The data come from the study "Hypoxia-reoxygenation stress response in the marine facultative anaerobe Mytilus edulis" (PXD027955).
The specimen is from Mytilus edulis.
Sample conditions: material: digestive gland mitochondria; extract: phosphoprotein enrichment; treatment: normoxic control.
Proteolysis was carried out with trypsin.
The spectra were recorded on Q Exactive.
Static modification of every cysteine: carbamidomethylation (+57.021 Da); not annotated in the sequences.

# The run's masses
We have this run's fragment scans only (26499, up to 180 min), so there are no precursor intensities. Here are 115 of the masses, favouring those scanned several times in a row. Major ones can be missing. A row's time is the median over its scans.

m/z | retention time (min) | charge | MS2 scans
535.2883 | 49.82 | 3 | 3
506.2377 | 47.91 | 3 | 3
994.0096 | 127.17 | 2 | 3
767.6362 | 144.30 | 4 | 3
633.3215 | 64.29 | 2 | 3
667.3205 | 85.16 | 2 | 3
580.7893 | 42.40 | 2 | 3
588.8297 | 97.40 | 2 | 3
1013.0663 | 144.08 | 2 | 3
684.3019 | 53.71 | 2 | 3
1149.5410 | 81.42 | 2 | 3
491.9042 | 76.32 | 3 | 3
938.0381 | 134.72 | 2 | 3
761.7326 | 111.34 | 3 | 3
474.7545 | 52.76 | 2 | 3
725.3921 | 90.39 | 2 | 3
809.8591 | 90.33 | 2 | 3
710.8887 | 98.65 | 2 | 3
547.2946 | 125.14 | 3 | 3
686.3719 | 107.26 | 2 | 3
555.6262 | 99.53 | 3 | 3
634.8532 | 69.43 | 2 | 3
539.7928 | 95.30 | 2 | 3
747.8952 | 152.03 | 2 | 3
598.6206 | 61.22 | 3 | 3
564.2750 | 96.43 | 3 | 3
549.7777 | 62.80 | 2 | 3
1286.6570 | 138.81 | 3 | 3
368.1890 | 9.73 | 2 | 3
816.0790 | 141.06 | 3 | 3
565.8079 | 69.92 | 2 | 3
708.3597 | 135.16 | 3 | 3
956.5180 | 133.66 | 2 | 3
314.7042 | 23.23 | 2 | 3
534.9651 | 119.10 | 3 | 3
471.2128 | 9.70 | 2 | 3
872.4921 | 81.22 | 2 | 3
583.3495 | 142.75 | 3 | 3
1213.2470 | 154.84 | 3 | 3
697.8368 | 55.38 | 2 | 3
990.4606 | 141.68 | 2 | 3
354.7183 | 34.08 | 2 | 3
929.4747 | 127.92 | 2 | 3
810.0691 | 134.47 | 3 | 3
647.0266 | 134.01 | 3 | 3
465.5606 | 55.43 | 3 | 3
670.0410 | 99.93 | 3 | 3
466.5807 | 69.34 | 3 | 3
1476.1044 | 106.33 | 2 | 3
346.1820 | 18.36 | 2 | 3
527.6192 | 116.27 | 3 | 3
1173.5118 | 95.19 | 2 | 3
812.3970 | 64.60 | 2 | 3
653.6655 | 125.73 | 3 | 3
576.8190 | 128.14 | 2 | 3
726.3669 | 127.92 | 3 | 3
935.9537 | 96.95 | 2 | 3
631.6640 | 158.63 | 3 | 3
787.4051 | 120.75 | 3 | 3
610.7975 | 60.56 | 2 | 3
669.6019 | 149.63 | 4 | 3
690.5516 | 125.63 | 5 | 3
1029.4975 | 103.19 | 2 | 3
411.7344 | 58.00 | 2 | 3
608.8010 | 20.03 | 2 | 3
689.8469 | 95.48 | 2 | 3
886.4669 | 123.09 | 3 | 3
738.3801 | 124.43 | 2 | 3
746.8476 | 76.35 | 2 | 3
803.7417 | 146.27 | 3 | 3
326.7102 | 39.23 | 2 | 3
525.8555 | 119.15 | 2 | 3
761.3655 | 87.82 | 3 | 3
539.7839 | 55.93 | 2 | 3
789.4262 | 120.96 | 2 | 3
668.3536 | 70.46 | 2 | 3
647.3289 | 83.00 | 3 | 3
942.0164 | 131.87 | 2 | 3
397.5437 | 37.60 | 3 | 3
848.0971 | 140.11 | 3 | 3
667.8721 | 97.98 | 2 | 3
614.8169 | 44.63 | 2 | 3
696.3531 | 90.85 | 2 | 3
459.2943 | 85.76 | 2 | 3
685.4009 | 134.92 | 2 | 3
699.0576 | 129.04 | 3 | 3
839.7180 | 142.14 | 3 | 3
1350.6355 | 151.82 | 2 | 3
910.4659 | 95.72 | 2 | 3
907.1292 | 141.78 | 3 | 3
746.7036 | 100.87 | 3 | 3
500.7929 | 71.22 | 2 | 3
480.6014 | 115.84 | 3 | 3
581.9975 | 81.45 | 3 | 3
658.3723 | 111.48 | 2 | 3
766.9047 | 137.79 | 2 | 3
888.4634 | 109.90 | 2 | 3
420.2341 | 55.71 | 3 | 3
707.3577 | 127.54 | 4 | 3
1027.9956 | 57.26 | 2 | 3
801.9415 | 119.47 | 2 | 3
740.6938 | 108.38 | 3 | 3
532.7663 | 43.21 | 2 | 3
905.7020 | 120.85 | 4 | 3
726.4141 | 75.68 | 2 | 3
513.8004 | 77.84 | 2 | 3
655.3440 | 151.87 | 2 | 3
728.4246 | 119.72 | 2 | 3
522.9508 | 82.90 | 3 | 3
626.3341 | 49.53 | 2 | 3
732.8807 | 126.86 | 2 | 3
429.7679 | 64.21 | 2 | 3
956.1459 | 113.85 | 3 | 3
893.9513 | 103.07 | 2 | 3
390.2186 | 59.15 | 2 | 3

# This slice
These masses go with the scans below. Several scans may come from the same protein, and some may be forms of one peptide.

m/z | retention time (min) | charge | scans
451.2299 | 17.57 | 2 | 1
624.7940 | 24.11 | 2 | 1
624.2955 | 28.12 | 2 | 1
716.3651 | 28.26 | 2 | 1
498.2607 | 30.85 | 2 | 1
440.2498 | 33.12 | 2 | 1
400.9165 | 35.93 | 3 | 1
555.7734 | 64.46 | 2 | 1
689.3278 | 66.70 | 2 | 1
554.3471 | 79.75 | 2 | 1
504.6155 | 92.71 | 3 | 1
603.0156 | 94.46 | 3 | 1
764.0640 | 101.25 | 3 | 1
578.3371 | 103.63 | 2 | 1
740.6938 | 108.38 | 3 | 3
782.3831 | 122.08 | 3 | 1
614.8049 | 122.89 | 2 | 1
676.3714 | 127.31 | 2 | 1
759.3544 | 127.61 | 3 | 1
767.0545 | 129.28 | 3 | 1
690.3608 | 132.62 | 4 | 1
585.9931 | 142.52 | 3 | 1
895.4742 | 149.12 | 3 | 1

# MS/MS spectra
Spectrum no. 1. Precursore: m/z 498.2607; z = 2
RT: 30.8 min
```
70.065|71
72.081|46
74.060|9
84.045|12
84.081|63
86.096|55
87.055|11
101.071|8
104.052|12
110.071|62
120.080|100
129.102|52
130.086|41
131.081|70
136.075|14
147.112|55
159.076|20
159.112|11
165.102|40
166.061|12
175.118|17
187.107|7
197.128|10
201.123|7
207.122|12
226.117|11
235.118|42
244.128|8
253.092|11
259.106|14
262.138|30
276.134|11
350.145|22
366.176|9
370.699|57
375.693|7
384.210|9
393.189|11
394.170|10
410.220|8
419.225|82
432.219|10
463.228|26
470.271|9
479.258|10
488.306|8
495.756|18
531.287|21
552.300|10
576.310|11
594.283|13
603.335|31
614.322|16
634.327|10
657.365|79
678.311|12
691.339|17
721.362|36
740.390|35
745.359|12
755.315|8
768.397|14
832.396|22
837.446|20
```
Leading candidate: SAPHDLIDK 0.99
Source protein: Large ribosomal subunit protein uL11 (MEDL_23283, A0A8S3RQP1)
Ion assignments: imm. P = 70.065 | imm. K-NH3 = 84.081 | imm. L/I = 86.096 | imm. H = 110.071 | y1-H2O = 129.102 | y1-NH3 = 130.086 | a2 = 131.081 | y1 = 147.112 | b2 = 159.076 | int PH-CO = 207.122 | int PH = 235.118 | y2-H2O = 244.128 | int HD = 253.092 | y2 = 262.138 | int PHD = 350.145 | int HDL = 366.176 | y6 2+ = 370.699 | b4 = 393.189 | y7-H2O 2+ = 410.220 | y7 2+ = 419.225 | int PHDL = 463.228 | int HDLI = 479.258 | y4 = 488.306 | int PHDLI = 576.310 | y5 = 603.335 | int PHDLID = 691.339 | y6 = 740.390 | y7 = 837.446

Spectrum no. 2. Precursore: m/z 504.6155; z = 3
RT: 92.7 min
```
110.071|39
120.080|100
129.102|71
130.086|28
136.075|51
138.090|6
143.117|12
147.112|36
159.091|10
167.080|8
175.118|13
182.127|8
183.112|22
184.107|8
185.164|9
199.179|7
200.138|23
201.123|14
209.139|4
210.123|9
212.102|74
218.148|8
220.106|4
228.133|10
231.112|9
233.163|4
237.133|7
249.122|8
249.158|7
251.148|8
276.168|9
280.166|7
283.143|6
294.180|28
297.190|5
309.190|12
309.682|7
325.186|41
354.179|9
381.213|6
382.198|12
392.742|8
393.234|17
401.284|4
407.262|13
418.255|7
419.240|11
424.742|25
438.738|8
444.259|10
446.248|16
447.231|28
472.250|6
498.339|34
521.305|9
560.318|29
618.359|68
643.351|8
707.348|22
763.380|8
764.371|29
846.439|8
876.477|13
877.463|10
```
Leading candidate: QVVHLM(+15.99)GIPNIFK 0.99
Source protein: PH domain-containing protein (MEDL_60647, A0A8S3UU70)
Ion assignments: imm. H = 110.071 | imm. F = 120.080 | y1-H2O = 129.102 | y1-NH3 = 130.086 | y1 = 147.112 | int PN-CO = 184.107 | a2 = 200.138 | int VH-CO = 209.139 | b2-H2O = 210.123 | int PN = 212.102 | b2 = 228.133 | int VH = 237.133 | int HL = 251.148 | y2-H2O = 276.168 | b5-H2O 2+ = 280.166 | y2 = 294.180 | b3-H2O = 309.190 | y5 2+ = 309.682 | int IPN = 325.186 | b6-NH3 2+ = 354.179 | b7-H2O 2+ = 382.198 | y3 = 407.262 | b8-H2O 2+ = 438.738 | b4-H2O = 446.248 | b4-NH3 = 447.231 | int PNIF = 472.250 | y4 = 521.305 | b5-NH3 = 560.318 | y5 = 618.359 | b6-NH3 = 707.348 | b7-H2O = 763.380 | b7-NH3 = 764.371 | b8-H2O = 876.477

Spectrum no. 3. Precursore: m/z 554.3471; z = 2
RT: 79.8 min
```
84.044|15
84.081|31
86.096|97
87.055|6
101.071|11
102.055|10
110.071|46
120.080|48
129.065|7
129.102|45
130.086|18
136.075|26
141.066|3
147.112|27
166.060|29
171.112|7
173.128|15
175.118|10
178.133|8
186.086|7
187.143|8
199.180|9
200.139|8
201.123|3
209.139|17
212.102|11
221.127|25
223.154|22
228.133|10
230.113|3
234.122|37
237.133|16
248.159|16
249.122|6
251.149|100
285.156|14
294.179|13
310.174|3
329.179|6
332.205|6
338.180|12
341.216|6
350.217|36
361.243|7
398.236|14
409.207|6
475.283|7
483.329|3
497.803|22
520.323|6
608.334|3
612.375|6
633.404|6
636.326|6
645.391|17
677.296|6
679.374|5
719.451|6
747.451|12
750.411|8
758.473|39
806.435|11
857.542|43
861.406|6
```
Leading candidate: LHVLGLNITK 0.99
Source protein: E1.1.1.30 (MEDL_7977, A0A8S3QE46)
Ion assignments: imm. K-NH3 = 84.081 | imm. L/I = 86.096 | imm. N = 87.055 | imm. H = 110.071 | y1-H2O = 129.102 | y1-NH3 = 130.086 | y1 = 147.112 | int LG = 171.112 | int LN-CO = 200.139 | int HV-CO = 209.139 | a2 = 223.154 | int LN = 228.133 | int HV = 237.133 | y2 = 248.159 | b2 = 251.149 | int GLN = 285.156 | int NIT = 329.179 | b3-H2O = 332.205 | int LNI = 341.216 | b3 = 350.217 | y3 = 361.243 | int LGLN = 398.236 | y4 = 475.283 | y9 2+ = 497.803 | b5 = 520.323 | b6 = 633.404 | y6 = 645.391 | a7 = 719.451 | b7 = 747.451 | y7 = 758.473 | y8 = 857.542

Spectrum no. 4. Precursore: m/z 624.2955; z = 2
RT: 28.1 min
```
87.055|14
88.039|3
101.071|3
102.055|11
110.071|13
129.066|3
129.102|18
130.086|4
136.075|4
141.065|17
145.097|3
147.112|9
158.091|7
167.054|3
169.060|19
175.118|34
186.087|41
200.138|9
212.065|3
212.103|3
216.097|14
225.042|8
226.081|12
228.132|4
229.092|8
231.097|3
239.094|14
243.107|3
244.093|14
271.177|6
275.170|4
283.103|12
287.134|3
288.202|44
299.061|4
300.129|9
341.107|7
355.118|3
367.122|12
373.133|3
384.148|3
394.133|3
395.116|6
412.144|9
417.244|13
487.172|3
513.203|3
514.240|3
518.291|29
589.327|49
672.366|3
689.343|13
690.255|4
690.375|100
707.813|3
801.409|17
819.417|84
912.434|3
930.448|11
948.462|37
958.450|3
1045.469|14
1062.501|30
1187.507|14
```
Leading candidate: ANNEETATEIR 0.99
Source protein: Short-chain dehydrogenase/reductase 3 (MEDL_43176, A0A8S3TJ33)
Ion assignments: imm. N = 87.055 | imm. E = 102.055 | a2 = 158.091 | b2-NH3 = 169.060 | y1 = 175.118 | b2 = 186.087 | int NE-CO = 216.097 | int NE-H2O = 226.081 | int NN = 229.092 | int ET = 231.097 | int NE = 244.093 | y2-NH3 = 271.177 | b3-NH3 = 283.103 | y2 = 288.202 | b3 = 300.129 | int NEE = 373.133 | b4-NH3 = 412.144 | y3 = 417.244 | int NNEE = 487.172 | y4 = 518.291 | y5 = 589.327 | y6-H2O = 672.366 | y6 = 690.375 | y7-H2O = 801.409 | y7 = 819.417 | y8-H2O = 930.448 | y8 = 948.462 | y9-NH3 = 1045.469 | y9 = 1062.501

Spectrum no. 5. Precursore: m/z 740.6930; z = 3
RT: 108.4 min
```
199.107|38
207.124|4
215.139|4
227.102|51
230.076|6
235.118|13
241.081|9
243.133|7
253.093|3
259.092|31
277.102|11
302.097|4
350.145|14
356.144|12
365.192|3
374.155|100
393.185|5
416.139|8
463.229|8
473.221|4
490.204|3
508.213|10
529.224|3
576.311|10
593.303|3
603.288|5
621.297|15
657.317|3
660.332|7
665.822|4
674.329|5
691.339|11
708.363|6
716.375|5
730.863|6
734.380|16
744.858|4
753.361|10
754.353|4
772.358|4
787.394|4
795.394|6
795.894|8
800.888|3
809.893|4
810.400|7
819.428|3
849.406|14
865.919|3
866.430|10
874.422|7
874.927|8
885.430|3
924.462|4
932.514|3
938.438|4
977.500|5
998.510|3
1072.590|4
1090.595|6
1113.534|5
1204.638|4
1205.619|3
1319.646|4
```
Leading candidate: SAPHDLIDKINDGELEVPEE 0.99
Source protein: Large ribosomal subunit protein uL11 (MEDL_23283, A0A8S3RQP1)
Ion assignments: int PE-CO = 199.107 | int PH-CO = 207.124 | int EL-CO = 215.139 | int PE = 227.102 | int ND = 230.076 | int PH = 235.118 | int EL = 243.133 | int HD = 253.093 | y2-H2O = 259.092 | y2 = 277.102 | int DGE = 302.097 | int PHD = 350.145 | y3-H2O = 356.144 | a4 = 365.192 | y3 = 374.155 | b4 = 393.185 | int NDGE = 416.139 | int PHDL = 463.229 | y4 = 473.221 | b5-H2O = 490.204 | b5 = 508.213 | int PHDLI = 576.311 | a6 = 593.303 | b6-H2O = 603.288 | b6 = 621.297 | b12 2+ = 660.332 | int PHDLID = 691.339 | b7-H2O = 716.375 | b7 = 734.380 | b14-NH3 2+ = 744.858 | b14 2+ = 753.361 | b15-H2O 2+ = 800.888 | b15 2+ = 809.893 | b15 2+ isotope = 810.400 | b8 = 849.406 | b16-NH3 2+ = 865.919 | b16 2+ = 874.422 | b16 2+ isotope = 874.927 | b9 = 977.500 | b10 = 1090.595 | b11 = 1204.638 | b12 = 1319.646

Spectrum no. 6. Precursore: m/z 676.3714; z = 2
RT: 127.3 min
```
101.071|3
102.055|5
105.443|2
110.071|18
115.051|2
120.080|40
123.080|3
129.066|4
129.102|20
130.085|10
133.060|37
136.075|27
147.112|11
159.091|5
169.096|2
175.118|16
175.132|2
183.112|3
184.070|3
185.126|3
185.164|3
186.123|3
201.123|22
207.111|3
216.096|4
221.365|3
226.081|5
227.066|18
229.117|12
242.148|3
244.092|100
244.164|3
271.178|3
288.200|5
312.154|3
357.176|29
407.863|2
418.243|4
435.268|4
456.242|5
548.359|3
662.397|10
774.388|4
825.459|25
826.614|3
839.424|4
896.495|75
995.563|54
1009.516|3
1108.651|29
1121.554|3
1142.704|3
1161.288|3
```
Leading candidate: DQLVAYNIFLR 0.99
Source protein: G-protein coupled receptors family 1 profile domain-containing protein (MEDL_42501, A0A8S3TL03)
Ion assignments: imm. Q = 101.071 | imm. F = 120.080 | imm. Y = 136.075 | y1 = 175.118 | a2 = 216.096 | b2-H2O = 226.081 | b2-NH3 = 227.066 | int QL = 242.148 | b2 = 244.092 | y2-NH3 = 271.178 | y2 = 288.200 | b3 = 357.176 | y3-NH3 = 418.243 | y3 = 435.268 | b4 = 456.242 | y4 = 548.359 | y5 = 662.397 | y6 = 825.459 | y7 = 896.495 | y8 = 995.563 | y9 = 1108.651

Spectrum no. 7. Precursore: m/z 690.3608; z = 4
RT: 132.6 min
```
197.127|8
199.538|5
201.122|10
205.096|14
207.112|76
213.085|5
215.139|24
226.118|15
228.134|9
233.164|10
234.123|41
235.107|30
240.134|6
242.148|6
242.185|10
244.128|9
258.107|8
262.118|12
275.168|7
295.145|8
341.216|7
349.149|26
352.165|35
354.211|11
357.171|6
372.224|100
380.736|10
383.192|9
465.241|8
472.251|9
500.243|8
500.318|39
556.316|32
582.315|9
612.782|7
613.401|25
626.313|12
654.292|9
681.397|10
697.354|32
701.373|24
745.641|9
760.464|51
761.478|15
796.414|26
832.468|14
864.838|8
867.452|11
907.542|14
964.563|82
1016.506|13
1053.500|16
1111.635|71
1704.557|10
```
Leading candidate: YANFGEAVDKPDGLAVFGFFIKPGAK 0.90
Source protein: Carbonic anhydrase (MEDL_57144, A0A8S3URW3)
Ion assignments: y2-NH3 = 201.122 | int FG = 205.096 | a2 = 207.112 | int PD = 213.085 | int PGA = 226.118 | int NF-CO = 234.123 | b2 = 235.107 | y5-NH3 2+ = 242.148 | int IK = 242.185 | int DK = 244.128 | int GEA = 258.107 | int NF = 262.118 | y3 = 275.168 | int FF = 295.145 | int GLAV = 341.216 | b3 = 349.149 | int FGF = 352.165 | y4-H2O = 354.211 | y4 = 372.224 | y7 2+ = 380.736 | int PDGL = 383.192 | y5 = 500.318 | y10 2+ = 556.316 | y6 = 613.401 | b12 2+ = 654.292 | y7 = 760.464 | b22 3+ = 796.414 | y16 2+ = 832.468 | y8 = 907.542 | y9 = 964.563 | y10 = 1111.635

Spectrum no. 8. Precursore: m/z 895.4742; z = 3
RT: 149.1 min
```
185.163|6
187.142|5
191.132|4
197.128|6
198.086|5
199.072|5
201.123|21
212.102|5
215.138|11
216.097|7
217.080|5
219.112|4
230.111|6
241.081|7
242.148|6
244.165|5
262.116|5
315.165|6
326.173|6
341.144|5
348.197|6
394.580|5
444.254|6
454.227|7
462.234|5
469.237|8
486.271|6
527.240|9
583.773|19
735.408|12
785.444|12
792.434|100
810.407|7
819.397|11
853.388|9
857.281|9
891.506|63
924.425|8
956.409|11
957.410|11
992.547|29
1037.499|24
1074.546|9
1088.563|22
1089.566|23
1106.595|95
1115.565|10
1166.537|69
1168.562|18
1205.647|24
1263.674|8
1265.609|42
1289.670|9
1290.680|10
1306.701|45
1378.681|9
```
Leading candidate: LPHNLEDFAEVITVNTVGSFNVIR 0.99
Source protein: 3-hydroxyacyl-CoA dehydrogenase type-2 (MEDL_30138, A0A8S3SHT2)
Ion assignments: int IT-CO = 187.142 | int IT-H2O = 197.128 | int NT-H2O = 198.086 | int TV = 201.123 | int IT = 215.138 | int NT = 216.097 | int FA = 219.112 | int FN = 262.116 | int TVN = 315.165 | b3 = 348.197 | b4 = 462.234 | b10 2+ = 583.773 | y6 = 735.408 | y7 = 792.434 | b7 = 819.397 | y8 = 891.506 | y9 = 992.547 | b9 = 1037.499 | y10-H2O = 1088.563 | y10-NH3 = 1089.566 | y10 = 1106.595 | b10 = 1166.537 | y11 = 1205.647 | b11 = 1265.609 | y12-NH3 = 1289.670 | y12-NH3 isotope = 1290.680 | y12 = 1306.701 | b12 = 1378.681

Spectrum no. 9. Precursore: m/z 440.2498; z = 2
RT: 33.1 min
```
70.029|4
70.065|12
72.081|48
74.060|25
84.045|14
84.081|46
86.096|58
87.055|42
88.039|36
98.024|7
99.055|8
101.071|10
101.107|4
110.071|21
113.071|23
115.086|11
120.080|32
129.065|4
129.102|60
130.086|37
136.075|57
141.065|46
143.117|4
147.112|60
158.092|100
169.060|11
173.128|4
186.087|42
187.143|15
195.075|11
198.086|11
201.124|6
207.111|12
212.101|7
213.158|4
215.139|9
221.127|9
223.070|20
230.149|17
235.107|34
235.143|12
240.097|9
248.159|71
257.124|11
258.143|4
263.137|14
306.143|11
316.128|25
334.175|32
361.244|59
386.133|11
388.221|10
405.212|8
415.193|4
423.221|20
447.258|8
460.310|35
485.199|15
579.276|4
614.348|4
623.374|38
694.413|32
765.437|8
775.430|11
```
Leading candidate: NAAYVITK 0.99
Source protein: E1.1.1.30 (MEDL_7977, A0A8S3QE46)
Ion assignments: imm. V = 72.081 | imm. T = 74.060 | imm. K-NH3 = 84.081 | imm. L/I = 86.096 | a1 = 87.055 | imm. K = 101.107 | y1-H2O = 129.102 | y1-NH3 = 130.086 | imm. Y = 136.075 | y1 = 147.112 | a2 = 158.092 | b2-NH3 = 169.060 | b2 = 186.087 | int IT-CO = 187.143 | int AY-CO = 207.111 | int VI = 213.158 | int IT = 215.139 | y2-H2O = 230.149 | int AY = 235.107 | int YV-CO = 235.143 | b3-NH3 = 240.097 | y2 = 248.159 | b3 = 257.124 | int YV = 263.137 | int AAY = 306.143 | int AYV = 334.175 | y3 = 361.244 | int AAYV = 405.212 | int AYVI = 447.258 | y4 = 460.310 | y5 = 623.374 | y6 = 694.413

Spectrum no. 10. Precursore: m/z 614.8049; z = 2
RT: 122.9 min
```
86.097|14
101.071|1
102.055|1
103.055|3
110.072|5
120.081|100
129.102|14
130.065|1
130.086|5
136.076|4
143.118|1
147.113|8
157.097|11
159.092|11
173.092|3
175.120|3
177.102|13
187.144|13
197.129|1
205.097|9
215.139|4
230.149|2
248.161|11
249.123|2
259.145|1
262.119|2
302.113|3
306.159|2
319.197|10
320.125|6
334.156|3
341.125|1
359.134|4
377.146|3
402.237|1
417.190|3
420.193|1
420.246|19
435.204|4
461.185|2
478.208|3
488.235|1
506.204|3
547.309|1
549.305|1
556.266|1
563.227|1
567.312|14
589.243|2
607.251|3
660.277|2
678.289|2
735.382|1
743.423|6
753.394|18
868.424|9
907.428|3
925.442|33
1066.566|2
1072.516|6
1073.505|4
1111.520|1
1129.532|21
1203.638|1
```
Leading candidate: VGFGDWFTATK 0.99
Source protein: Uncharacterized protein (MEDL_53974, A0A8S3U7G1)
Ion assignments: imm. F = 120.081 | a2 = 129.102 | y1-NH3 = 130.086 | y1 = 147.113 | b2 = 157.097 | imm. W = 159.092 | int TA = 173.092 | int GF-CO = 177.102 | int GF = 205.097 | y2-H2O = 230.149 | y2 = 248.161 | int FT = 249.123 | int GFG = 262.119 | int DW = 302.113 | int WF-CO = 306.159 | y3 = 319.197 | int FGD = 320.125 | int WF = 334.156 | int GDW = 359.134 | int GFGD = 377.146 | y4-H2O = 402.237 | int WFT-H2O = 417.190 | y4 = 420.246 | int WFT = 435.204 | int FGDW = 506.204 | y5-H2O = 549.305 | y10-H2O 2+ = 556.266 | y5 = 567.312 | y6-H2O = 735.382 | y6 = 753.394 | y7 = 868.424 | y8-H2O = 907.428 | y8 = 925.442 | y9 = 1072.516 | y10-H2O = 1111.520 | y10 = 1129.532

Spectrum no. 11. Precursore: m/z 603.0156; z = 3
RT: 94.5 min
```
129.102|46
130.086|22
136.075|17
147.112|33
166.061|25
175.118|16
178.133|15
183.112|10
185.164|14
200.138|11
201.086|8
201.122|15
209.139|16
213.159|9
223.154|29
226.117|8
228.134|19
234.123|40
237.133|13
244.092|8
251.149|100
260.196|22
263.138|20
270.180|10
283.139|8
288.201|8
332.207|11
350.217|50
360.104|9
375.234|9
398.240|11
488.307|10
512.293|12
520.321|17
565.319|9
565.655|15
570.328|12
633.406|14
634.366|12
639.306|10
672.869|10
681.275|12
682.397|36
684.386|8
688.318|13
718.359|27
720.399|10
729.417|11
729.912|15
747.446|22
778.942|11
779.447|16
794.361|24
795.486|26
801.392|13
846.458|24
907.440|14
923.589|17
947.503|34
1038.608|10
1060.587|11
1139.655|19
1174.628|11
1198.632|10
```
Compared with scan 3, this peptide measures about 699.35 Da heavier. Recurring here: scan 3's b2, b3, b5, b6, b7 and y1. Moved by the same mass: scan 3's y2 to 947.503 (y8 here), y3 to 1060.587 (y9 here), y4 to 1174.628 (y10 here).
Leading candidate: LHVLGLNITKDDEVLK 0.99
Source protein: E1.1.1.30 (MEDL_7977, A0A8S3QE46)
Ion assignments: y1-H2O = 129.102 | y1-NH3 = 130.086 | y1 = 147.112 | int VL-CO = 185.164 | int LN-CO = 200.138 | int HV-CO = 209.139 | int VL = 213.159 | a2 = 223.154 | int LN = 228.134 | int HV = 237.133 | b2 = 251.149 | y2 = 260.196 | int VLG = 270.180 | b3-H2O = 332.207 | b3 = 350.217 | int DDE = 360.104 | int LGLN = 398.240 | y4 = 488.307 | b5 = 520.321 | y15 3+ = 565.319 | y15 3+ isotope = 565.655 | b6 = 633.406 | y12 2+ = 672.869 | y6 = 718.359 | y13-H2O 2+ = 720.399 | y13 2+ = 729.417 | b7 = 747.446 | y14 2+ = 778.942 | y14 2+ isotope = 779.447 | y7 = 846.458 | y8 = 947.503 | y9 = 1060.587 | y10 = 1174.628

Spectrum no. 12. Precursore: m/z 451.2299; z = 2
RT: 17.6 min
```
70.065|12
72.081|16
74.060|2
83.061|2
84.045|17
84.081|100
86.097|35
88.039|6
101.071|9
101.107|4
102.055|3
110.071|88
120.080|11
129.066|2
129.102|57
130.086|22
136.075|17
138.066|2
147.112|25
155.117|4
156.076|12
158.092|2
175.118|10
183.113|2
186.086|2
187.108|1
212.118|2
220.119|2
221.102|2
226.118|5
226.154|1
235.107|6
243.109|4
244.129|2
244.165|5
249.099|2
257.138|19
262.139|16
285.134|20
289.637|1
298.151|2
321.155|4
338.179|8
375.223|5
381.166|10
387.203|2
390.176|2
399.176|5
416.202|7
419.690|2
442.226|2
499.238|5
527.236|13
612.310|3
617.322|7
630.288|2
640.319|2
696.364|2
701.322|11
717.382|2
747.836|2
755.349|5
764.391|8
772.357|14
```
Leading candidate: HFNQLDK 0.99
Source protein: Solute carrier family 12 member 9 (MEDL_60315, A0A8S3UWA3)
Ion assignments: imm. Q-NH3 = 84.045 | imm. K-NH3 = 84.081 | imm. L/I = 86.097 | imm. D = 88.039 | imm. Q = 101.071 | imm. K = 101.107 | imm. H = 110.071 | imm. F = 120.080 | y1-H2O = 129.102 | y1-NH3 = 130.086 | y1 = 147.112 | int NQ = 243.109 | y2-H2O = 244.129 | a2 = 257.138 | y2 = 262.139 | b2 = 285.134 | y3 = 375.223 | b3-H2O = 381.166 | int FNQ = 390.176 | b3 = 399.176 | parent-H2O 2+ = 442.226 | a4 = 499.238 | b4 = 527.236 | y5 = 617.322 | b5 = 640.319 | b6 = 755.349 | y6 = 764.391

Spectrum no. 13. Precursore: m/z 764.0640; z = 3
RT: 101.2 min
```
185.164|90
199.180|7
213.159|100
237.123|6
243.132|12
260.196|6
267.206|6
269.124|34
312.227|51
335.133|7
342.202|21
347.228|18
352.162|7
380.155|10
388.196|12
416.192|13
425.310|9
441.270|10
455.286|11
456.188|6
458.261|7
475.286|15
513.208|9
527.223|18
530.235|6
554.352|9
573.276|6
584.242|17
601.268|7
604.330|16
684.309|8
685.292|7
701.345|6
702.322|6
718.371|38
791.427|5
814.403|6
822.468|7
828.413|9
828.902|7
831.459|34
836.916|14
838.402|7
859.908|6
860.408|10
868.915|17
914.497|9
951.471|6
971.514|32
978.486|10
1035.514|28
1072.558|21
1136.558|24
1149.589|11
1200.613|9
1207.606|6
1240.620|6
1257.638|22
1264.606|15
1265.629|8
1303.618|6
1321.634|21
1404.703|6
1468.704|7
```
Leading candidate: VIVIEPGNFGGATGM(+15.99)LNEQSLK 0.99
Source protein: E1.1.1.30 (MEDL_7977, A0A8S3QE46)
Ion assignments: a2 = 185.164 | b2 = 213.159 | int IE = 243.132 | y2 = 260.196 | int PGN = 269.124 | b3 = 312.227 | int VIE = 342.202 | y3 = 347.228 | int PGNF = 416.192 | b4 = 425.310 | int IVIE = 455.286 | y4-NH3 = 458.261 | y4 = 475.286 | int PGNFGG = 530.235 | b5 = 554.352 | y5 = 604.330 | y6-NH3 = 701.345 | y6 = 718.371 | b8 = 822.468 | y7 = 831.459 | y17-CH4SO 2+ = 836.916 | y17-H2O 2+ = 859.908 | y17-NH3 2+ = 860.408 | y17 2+ = 868.915 | y8-CH4SO = 914.497 | y9-CH4SO = 971.514 | y8 = 978.486 | y9 = 1035.514 | y10-CH4SO = 1072.558 | y10 = 1136.558 | y12-CH4SO = 1200.613 | y13-CH4SO = 1257.638 | y12 = 1264.606 | y13-H2O = 1303.618 | y13 = 1321.634 | y14-CH4SO = 1404.703 | y14 = 1468.704

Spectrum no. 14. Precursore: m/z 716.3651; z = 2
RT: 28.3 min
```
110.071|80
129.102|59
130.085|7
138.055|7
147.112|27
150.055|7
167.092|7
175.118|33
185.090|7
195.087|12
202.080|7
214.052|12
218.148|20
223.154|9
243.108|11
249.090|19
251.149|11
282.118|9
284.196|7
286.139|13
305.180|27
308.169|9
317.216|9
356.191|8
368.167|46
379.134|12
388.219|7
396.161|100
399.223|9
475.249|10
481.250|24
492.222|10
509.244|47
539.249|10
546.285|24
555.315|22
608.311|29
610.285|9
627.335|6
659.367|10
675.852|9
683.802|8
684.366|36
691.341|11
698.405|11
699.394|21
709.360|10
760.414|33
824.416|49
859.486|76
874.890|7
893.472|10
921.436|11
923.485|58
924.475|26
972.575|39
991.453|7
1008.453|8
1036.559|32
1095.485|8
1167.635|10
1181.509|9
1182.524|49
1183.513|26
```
Leading candidate: NSGHIVTIASM(+15.99)SAK 0.99
Source protein: Short-chain dehydrogenase/reductase 3 (MEDL_43176, A0A8S3TJ33)
Ion assignments: imm. H = 110.071 | y1-H2O = 129.102 | y1-NH3 = 130.085 | y1 = 147.112 | int GH-CO = 167.092 | int GH = 195.087 | b2 = 202.080 | y2 = 218.148 | int HI-CO = 223.154 | int HI = 251.149 | int SGH = 282.118 | y3 = 305.180 | int GHI = 308.169 | a4 = 368.167 | b4-NH3 = 379.134 | y4-CH4SO = 388.219 | b4 = 396.161 | y5-CH4SO = 475.249 | a5 = 481.250 | b5-NH3 = 492.222 | b5 = 509.244 | y5 = 539.249 | y6-CH4SO = 546.285 | b6 = 608.311 | y6 = 610.285 | y7-CH4SO = 659.367 | parent-CH4SO 2+ = 684.366 | b7-H2O = 691.341 | b7 = 709.360 | y8-CH4SO = 760.414 | y8 = 824.416 | y9-CH4SO = 859.486 | b9 = 893.472 | y9 = 923.485 | y10 = 1036.559

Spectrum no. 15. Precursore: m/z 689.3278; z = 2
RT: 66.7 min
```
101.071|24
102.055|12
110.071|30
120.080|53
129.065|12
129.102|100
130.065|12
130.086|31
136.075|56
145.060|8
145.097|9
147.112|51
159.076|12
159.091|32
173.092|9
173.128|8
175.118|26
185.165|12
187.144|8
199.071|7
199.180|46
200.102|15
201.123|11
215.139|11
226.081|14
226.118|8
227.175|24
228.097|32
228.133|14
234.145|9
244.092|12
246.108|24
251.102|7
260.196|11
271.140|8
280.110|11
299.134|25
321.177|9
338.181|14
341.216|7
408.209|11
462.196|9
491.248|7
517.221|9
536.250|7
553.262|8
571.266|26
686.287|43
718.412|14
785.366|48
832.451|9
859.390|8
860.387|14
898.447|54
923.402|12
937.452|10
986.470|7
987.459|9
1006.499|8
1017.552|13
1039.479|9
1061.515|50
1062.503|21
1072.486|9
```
Leading candidate: SGTAYLVDYSSSK 0.99
Source protein: a variant or close relative of Short-chain dehydrogenase/reductase 3 (MEDL_43176, A0A8S3TJ33)
Ion assignments: y1-H2O = 129.102 | y1-NH3 = 130.086 | imm. Y = 136.075 | b2 = 145.060 | int TA-CO = 145.097 | y1 = 147.112 | int GT = 159.076 | int TA = 173.092 | b3-H2O = 228.097 | y2 = 234.145 | b3 = 246.108 | int YS = 251.102 | b4-H2O = 299.134 | y3 = 321.177 | y4 = 408.209 | b5-H2O = 462.196 | int YLVD = 491.248 | y5-H2O = 553.262 | y5 = 571.266 | y6 = 686.287 | y7 = 785.366 | y8 = 898.447 | b10-H2O = 1039.479 | y9 = 1061.515

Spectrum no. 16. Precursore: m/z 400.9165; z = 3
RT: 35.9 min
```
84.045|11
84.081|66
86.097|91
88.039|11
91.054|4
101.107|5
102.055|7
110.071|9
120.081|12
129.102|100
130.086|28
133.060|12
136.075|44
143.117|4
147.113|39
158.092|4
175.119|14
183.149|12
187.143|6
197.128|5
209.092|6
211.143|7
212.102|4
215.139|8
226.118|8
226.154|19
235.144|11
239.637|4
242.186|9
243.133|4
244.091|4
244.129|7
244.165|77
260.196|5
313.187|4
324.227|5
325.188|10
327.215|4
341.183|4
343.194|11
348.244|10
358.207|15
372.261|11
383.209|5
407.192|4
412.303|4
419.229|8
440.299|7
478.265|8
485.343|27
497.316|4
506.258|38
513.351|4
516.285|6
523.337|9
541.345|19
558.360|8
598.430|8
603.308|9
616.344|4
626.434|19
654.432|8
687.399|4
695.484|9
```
Leading candidate: DKVYPILKPK 0.99
Source protein: Short-chain dehydrogenase/reductase 3 (MEDL_43176, A0A8S3TJ33)
Ion assignments: imm. K-NH3 = 84.081 | imm. L/I = 86.097 | a1 = 88.039 | imm. K = 101.107 | y1-H2O = 129.102 | y1-NH3 = 130.086 | imm. Y = 136.075 | y1 = 147.113 | int PI-CO = 183.149 | int PI = 211.143 | b2-H2O = 226.118 | y2-H2O = 226.154 | int LK = 242.186 | b2 = 244.129 | y2 = 244.165 | int PIL = 324.227 | b3-H2O = 325.188 | b3 = 343.194 | y6 2+ = 348.244 | y3 = 372.261 | a4 = 478.265 | y4 = 485.343 | b4 = 506.258 | y5 = 598.430 | b5 = 603.308 | y6 = 695.484

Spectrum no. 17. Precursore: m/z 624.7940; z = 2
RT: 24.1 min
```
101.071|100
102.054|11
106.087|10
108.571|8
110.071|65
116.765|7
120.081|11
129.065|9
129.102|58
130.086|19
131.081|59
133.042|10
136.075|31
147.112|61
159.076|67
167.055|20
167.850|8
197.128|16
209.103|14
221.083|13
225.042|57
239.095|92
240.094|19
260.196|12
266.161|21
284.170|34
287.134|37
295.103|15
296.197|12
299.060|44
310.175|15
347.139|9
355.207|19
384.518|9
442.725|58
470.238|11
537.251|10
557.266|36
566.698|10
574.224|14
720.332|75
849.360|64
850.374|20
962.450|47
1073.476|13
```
Leading candidate: SAQLEYSDAHK 0.99
Source protein: PSMD3 (MEDL_17402, A0A8S3R5F4)
Ion assignments: imm. Q = 101.071 | imm. E = 102.054 | imm. H = 110.071 | y1-H2O = 129.102 | y1-NH3 = 130.086 | a2 = 131.081 | imm. Y = 136.075 | y1 = 147.112 | b2 = 159.076 | int AH = 209.103 | y2-H2O = 266.161 | y2 = 284.170 | b3 = 287.134 | y3 = 355.207 | y4 = 470.238 | y9-NH3 2+ = 537.251 | y5 = 557.266 | y6 = 720.332 | y7 = 849.360 | y8 = 962.450 | y9-NH3 = 1073.476

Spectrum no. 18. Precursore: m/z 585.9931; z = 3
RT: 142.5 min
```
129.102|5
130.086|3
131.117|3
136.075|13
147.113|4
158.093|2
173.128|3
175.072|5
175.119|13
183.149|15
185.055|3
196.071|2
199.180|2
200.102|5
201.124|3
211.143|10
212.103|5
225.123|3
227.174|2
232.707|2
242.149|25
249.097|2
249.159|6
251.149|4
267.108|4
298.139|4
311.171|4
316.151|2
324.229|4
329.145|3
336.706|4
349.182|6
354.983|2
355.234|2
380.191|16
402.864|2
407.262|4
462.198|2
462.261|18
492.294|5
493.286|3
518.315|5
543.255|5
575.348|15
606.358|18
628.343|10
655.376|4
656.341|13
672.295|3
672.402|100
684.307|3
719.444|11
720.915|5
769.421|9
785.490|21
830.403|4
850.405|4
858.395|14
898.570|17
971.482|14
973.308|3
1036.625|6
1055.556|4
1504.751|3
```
Leading candidate: DSIYLEHLIPLLSSR 0.99
Source protein: ADP-ribosyl cyclase/cyclic ADP-ribose hydrolase (MEDL_1258, A0A8S3PPX2)
Ion assignments: imm. Y = 136.075 | y1-NH3 = 158.093 | int SI-CO = 173.128 | a2 = 175.072 | y1 = 175.119 | int IP-CO = 183.149 | b2-H2O = 185.055 | int LI-CO = 199.180 | int SI = 201.124 | int IP = 211.143 | int LI = 227.174 | int EH-H2O = 249.097 | int HL = 251.149 | int EH = 267.108 | b3-H2O = 298.139 | b3 = 316.151 | int LIP = 324.229 | y6 2+ = 336.706 | y3 = 349.182 | int LEH = 380.191 | y4 = 462.261 | y9 2+ = 518.315 | int YLEH = 543.255 | y5 = 575.348 | y6-NH3 = 655.376 | y6 = 672.402 | y12 2+ = 720.915 | y7 = 785.490 | a7 = 830.403 | b7 = 858.395 | y8 = 898.570 | b8 = 971.482
Apparently also in the isolation window: LQIPNVNGSLLAQFLK, 3+, precursor 585.68. Ions: y1 = 147.113 | b2 = 242.149 | b3 = 355.234 | y3 = 407.262 | y5 = 606.358 | y6 = 719.444

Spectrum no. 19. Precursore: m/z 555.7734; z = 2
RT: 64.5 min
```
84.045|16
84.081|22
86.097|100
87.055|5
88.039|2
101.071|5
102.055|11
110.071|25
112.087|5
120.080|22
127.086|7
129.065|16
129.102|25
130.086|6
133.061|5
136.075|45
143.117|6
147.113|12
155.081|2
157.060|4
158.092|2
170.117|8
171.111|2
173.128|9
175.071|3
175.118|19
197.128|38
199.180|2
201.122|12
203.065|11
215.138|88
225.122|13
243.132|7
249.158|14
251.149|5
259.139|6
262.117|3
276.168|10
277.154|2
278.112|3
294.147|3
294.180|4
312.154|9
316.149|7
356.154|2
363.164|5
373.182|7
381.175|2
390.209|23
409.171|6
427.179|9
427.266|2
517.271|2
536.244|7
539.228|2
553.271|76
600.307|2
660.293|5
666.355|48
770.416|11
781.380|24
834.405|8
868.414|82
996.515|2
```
Leading candidate: EISDIYNTR 0.99
Source protein: PSMD3 (MEDL_17402, A0A8S3R5F4)
Ion assignments: imm. E-H2O = 84.045 | imm. L/I = 86.097 | imm. N = 87.055 | imm. D = 88.039 | a1 = 102.055 | imm. R-NH3 = 112.087 | imm. Y = 136.075 | y1-NH3 = 158.092 | int IS-CO = 173.128 | int SD-CO = 175.071 | y1 = 175.118 | int IS = 201.122 | int SD = 203.065 | a2 = 215.138 | b2-H2O = 225.122 | b2 = 243.132 | int IY-CO = 249.158 | y2-NH3 = 259.139 | y2 = 276.168 | int IY = 277.154 | int YN = 278.112 | b3-H2O = 312.154 | int ISD = 316.149 | y3-NH3 = 373.182 | y3 = 390.209 | b4-H2O = 427.179 | y4-NH3 = 536.244 | y4 = 553.271 | y5 = 666.355 | y6 = 781.380 | y7 = 868.414

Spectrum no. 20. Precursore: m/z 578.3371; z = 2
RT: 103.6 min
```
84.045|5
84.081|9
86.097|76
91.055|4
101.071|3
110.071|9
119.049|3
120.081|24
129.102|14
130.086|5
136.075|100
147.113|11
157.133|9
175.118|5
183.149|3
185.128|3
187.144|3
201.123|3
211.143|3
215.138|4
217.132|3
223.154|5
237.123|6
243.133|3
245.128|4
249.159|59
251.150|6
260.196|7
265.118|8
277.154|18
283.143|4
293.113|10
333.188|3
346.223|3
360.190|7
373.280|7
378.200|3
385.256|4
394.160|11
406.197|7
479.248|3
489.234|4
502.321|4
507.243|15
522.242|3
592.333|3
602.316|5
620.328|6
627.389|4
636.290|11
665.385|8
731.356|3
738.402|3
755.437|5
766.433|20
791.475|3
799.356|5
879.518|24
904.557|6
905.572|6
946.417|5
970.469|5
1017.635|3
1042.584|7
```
Leading candidate: LYLTYELLK 0.99
Source protein: Lon protease homolog, mitochondrial (MEDL_41939, A0A8S3T6C9)
Ion assignments: imm. E-H2O = 84.045 | imm. K-NH3 = 84.081 | imm. L/I = 86.097 | y1-H2O = 129.102 | y1-NH3 = 130.086 | imm. Y = 136.075 | y1 = 147.113 | int LT-CO = 187.144 | int LT = 215.138 | int TY-CO = 237.123 | int EL = 243.133 | a2 = 249.159 | y2 = 260.196 | int TY = 265.118 | b2 = 277.154 | int YE = 293.113 | int YLT-H2O = 360.190 | y3 = 373.280 | int YLT = 378.200 | int TYE = 394.160 | int YEL = 406.197 | y4 = 502.321 | int LTYE = 507.243 | y5 = 665.385 | y6 = 766.433 | y7 = 879.518 | y8 = 1042.584

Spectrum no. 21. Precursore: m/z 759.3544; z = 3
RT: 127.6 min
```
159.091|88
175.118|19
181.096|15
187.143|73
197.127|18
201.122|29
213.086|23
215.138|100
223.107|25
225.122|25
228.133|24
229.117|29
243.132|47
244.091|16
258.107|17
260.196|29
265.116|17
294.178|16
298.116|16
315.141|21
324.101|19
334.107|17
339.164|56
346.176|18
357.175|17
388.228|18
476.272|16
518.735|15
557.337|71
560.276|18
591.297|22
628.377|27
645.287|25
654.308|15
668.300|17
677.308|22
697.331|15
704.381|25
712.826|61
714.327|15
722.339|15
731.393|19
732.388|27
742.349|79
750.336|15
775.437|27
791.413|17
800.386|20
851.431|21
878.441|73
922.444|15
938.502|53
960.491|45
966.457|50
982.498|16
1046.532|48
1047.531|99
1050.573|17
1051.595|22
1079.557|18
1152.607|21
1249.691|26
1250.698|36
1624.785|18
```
Leading candidate: GLWQYCILDSCSSIDTDIK via the M+2 peak 0.90
Source protein: Uncharacterized protein (MEDL_53974, A0A8S3U7G1)
Ion assignments: imm. W = 159.091 | y2 = 260.196 | y4 = 476.272 | y5 = 591.297 | y12-H2O 2+ = 668.300 | y12 2+ = 677.308 | y6 = 704.381 | y7 = 791.413 | y8 = 878.441

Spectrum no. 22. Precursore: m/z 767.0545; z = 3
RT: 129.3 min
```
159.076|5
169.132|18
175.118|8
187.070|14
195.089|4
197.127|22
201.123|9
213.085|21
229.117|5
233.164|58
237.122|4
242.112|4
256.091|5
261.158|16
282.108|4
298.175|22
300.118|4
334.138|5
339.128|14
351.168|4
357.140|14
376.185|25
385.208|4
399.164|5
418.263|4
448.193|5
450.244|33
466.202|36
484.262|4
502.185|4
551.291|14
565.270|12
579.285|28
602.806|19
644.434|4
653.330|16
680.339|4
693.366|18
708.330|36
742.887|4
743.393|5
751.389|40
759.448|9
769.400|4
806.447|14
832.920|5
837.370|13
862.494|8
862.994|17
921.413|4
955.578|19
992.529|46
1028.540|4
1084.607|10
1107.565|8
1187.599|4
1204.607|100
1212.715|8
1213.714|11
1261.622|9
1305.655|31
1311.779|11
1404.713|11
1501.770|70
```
Leading candidate: FIDASTYPVTPDWIKDQFR 0.99
Source protein: Peptidase M60 domain-containing protein (MEDL_24030, A0A8S3RKI2)
Ion assignments: int AS = 159.076 | int PV-CO = 169.132 | y1 = 175.118 | int DA = 187.070 | int PV = 197.127 | int VT = 201.123 | int PD = 213.085 | int ID = 229.117 | a2 = 233.164 | b2 = 261.158 | int PVT = 298.175 | b3 = 376.185 | int PDW = 399.164 | y3 = 450.244 | y4 = 565.270 | y9 2+ = 602.806 | y10 2+ = 653.330 | y5 = 693.366 | y12 2+ = 751.389 | y6 = 806.447 | y13 2+ = 832.920 | y7 = 992.529 | y9 = 1204.607 | y10 = 1305.655 | y11 = 1404.713 | y12 = 1501.770

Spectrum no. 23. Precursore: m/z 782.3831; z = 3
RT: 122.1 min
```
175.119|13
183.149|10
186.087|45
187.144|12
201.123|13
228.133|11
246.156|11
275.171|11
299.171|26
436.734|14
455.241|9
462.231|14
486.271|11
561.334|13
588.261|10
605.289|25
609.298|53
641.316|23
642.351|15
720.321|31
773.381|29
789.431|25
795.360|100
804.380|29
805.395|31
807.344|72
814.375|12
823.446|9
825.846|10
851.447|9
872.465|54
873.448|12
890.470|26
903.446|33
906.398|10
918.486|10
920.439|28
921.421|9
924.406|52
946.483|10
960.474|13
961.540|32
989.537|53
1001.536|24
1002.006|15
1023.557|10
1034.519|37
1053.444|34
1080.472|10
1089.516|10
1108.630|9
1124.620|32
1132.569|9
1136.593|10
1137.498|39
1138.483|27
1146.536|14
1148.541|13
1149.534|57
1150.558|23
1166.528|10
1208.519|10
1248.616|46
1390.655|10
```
Leading candidate: RLDSLGFTVFAGCLSDQSDGAK via the M+1 peak 0.99
Source protein: E1.1.1.30 (MEDL_7977, A0A8S3QE46)
Ion assignments: y2-NH3 = 201.123 | y3 = 275.171 | b8-H2O 2+ = 436.734 | b9-H2O 2+ = 486.271 | y6-NH3 = 588.261 | y6 = 605.289 | b6 = 642.351 | y7 = 720.321 | b7 = 789.431 | y8 = 807.344 | b8-H2O = 872.465 | b8-NH3 = 873.448 | b8 = 890.470 | y9 = 920.439 | a9 = 961.540 | b9 = 989.537 | y10 = 1080.472 | b10 = 1136.593 | y11 = 1137.498 | y12 = 1208.519

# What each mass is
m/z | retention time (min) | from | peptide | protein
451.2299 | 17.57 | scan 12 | HFNQLDK | Solute carrier family 12 member 9 (A0A8S3UWA3)
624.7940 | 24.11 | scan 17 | SAQLEYSDAHK | PSMD3 (A0A8S3R5F4)
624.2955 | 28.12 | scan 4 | ANNEETATEIR | Short-chain dehydrogenase/reductase 3 (A0A8S3TJ33)
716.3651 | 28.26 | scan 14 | NSGHIVTIASM(+15.99)SAK | Short-chain dehydrogenase/reductase 3 (A0A8S3TJ33)
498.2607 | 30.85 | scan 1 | SAPHDLIDK | Large ribosomal subunit protein uL11 (A0A8S3RQP1)
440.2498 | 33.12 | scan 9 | NAAYVITK | E1.1.1.30 (A0A8S3QE46)
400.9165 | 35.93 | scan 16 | DKVYPILKPK | Short-chain dehydrogenase/reductase 3 (A0A8S3TJ33)
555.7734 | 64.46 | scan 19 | EISDIYNTR | PSMD3 (A0A8S3R5F4)
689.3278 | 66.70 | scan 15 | SGTAYLVDYSSSK | a variant or close relative of Short-chain dehydrogenase/reductase 3 (A0A8S3TJ33)
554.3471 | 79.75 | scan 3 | LHVLGLNITK | E1.1.1.30 (A0A8S3QE46)
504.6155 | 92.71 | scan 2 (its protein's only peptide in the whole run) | QVVHLM(+15.99)GIPNIFK | PH domain-containing protein (A0A8S3UU70) (rests on one peptide)
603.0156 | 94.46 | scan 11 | LHVLGLNITKDDEVLK | E1.1.1.30 (A0A8S3QE46)
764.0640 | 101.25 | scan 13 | VIVIEPGNFGGATGM(+15.99)LNEQSLK | E1.1.1.30 (A0A8S3QE46)
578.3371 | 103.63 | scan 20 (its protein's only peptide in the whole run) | LYLTYELLK | Lon protease homolog, mitochondrial (A0A8S3T6C9) (rests on one peptide)
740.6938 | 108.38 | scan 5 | SAPHDLIDKINDGELEVPEE | Large ribosomal subunit protein uL11 (A0A8S3RQP1)
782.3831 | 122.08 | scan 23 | RLDSLGFTVFAGCLSDQSDGAK via the M+1 peak | E1.1.1.30 (A0A8S3QE46)
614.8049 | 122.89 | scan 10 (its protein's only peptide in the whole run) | VGFGDWFTATK | Uncharacterized protein (A0A8S3U7G1) (rests on one peptide)
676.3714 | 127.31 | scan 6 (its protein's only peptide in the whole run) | DQLVAYNIFLR | G-protein coupled receptors family 1 profile domain-containing protein (A0A8S3TL03) (rests on one peptide)
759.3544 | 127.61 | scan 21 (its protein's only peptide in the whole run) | GLWQYCILDSCSSIDTDIK via the M+2 peak | Uncharacterized protein (A0A8S3U7G1) (rests on one peptide)
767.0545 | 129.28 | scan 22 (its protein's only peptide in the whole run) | FIDASTYPVTPDWIKDQFR | Peptidase M60 domain-containing protein (A0A8S3RKI2) (rests on one peptide)
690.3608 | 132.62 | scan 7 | YANFGEAVDKPDGLAVFGFFIKPGAK | Carbonic anhydrase (A0A8S3URW3)
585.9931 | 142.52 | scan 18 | DSIYLEHLIPLLSSR | ADP-ribosyl cyclase/cyclic ADP-ribose hydrolase (A0A8S3PPX2)
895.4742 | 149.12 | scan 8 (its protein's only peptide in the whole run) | LPHNLEDFAEVITVNTVGSFNVIR | 3-hydroxyacyl-CoA dehydrogenase type-2 (A0A8S3SHT2) (rests on one peptide)

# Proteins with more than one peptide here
- Scans 1 and 5: 2 peptides of Large ribosomal subunit protein uL11 (MEDL_23283, A0A8S3RQP1). These scans cover residues 146-165 of its 165 residues.
- Scans 3, 9, 11, 13 and 23: 5 peptides of E1.1.1.30 (MEDL_7977, A0A8S3QE46). These scans cover residues 34-55, 65-80, 163-170 and 191-212 of its 317 residues.
- Scans 4, 14, 15 and 16: 4 peptides of Short-chain dehydrogenase/reductase 3 (MEDL_43176, A0A8S3TJ33) or of its close relatives.
- Scans 10 and 21: 2 peptides of Uncharacterized protein (MEDL_53974, A0A8S3U7G1). These scans cover residues 42-71 of its 208 residues.
- Scans 17 and 19: 2 peptides of PSMD3 (MEDL_17402, A0A8S3R5F4). These scans cover residues 274-284 and 370-378 of its 418 residues.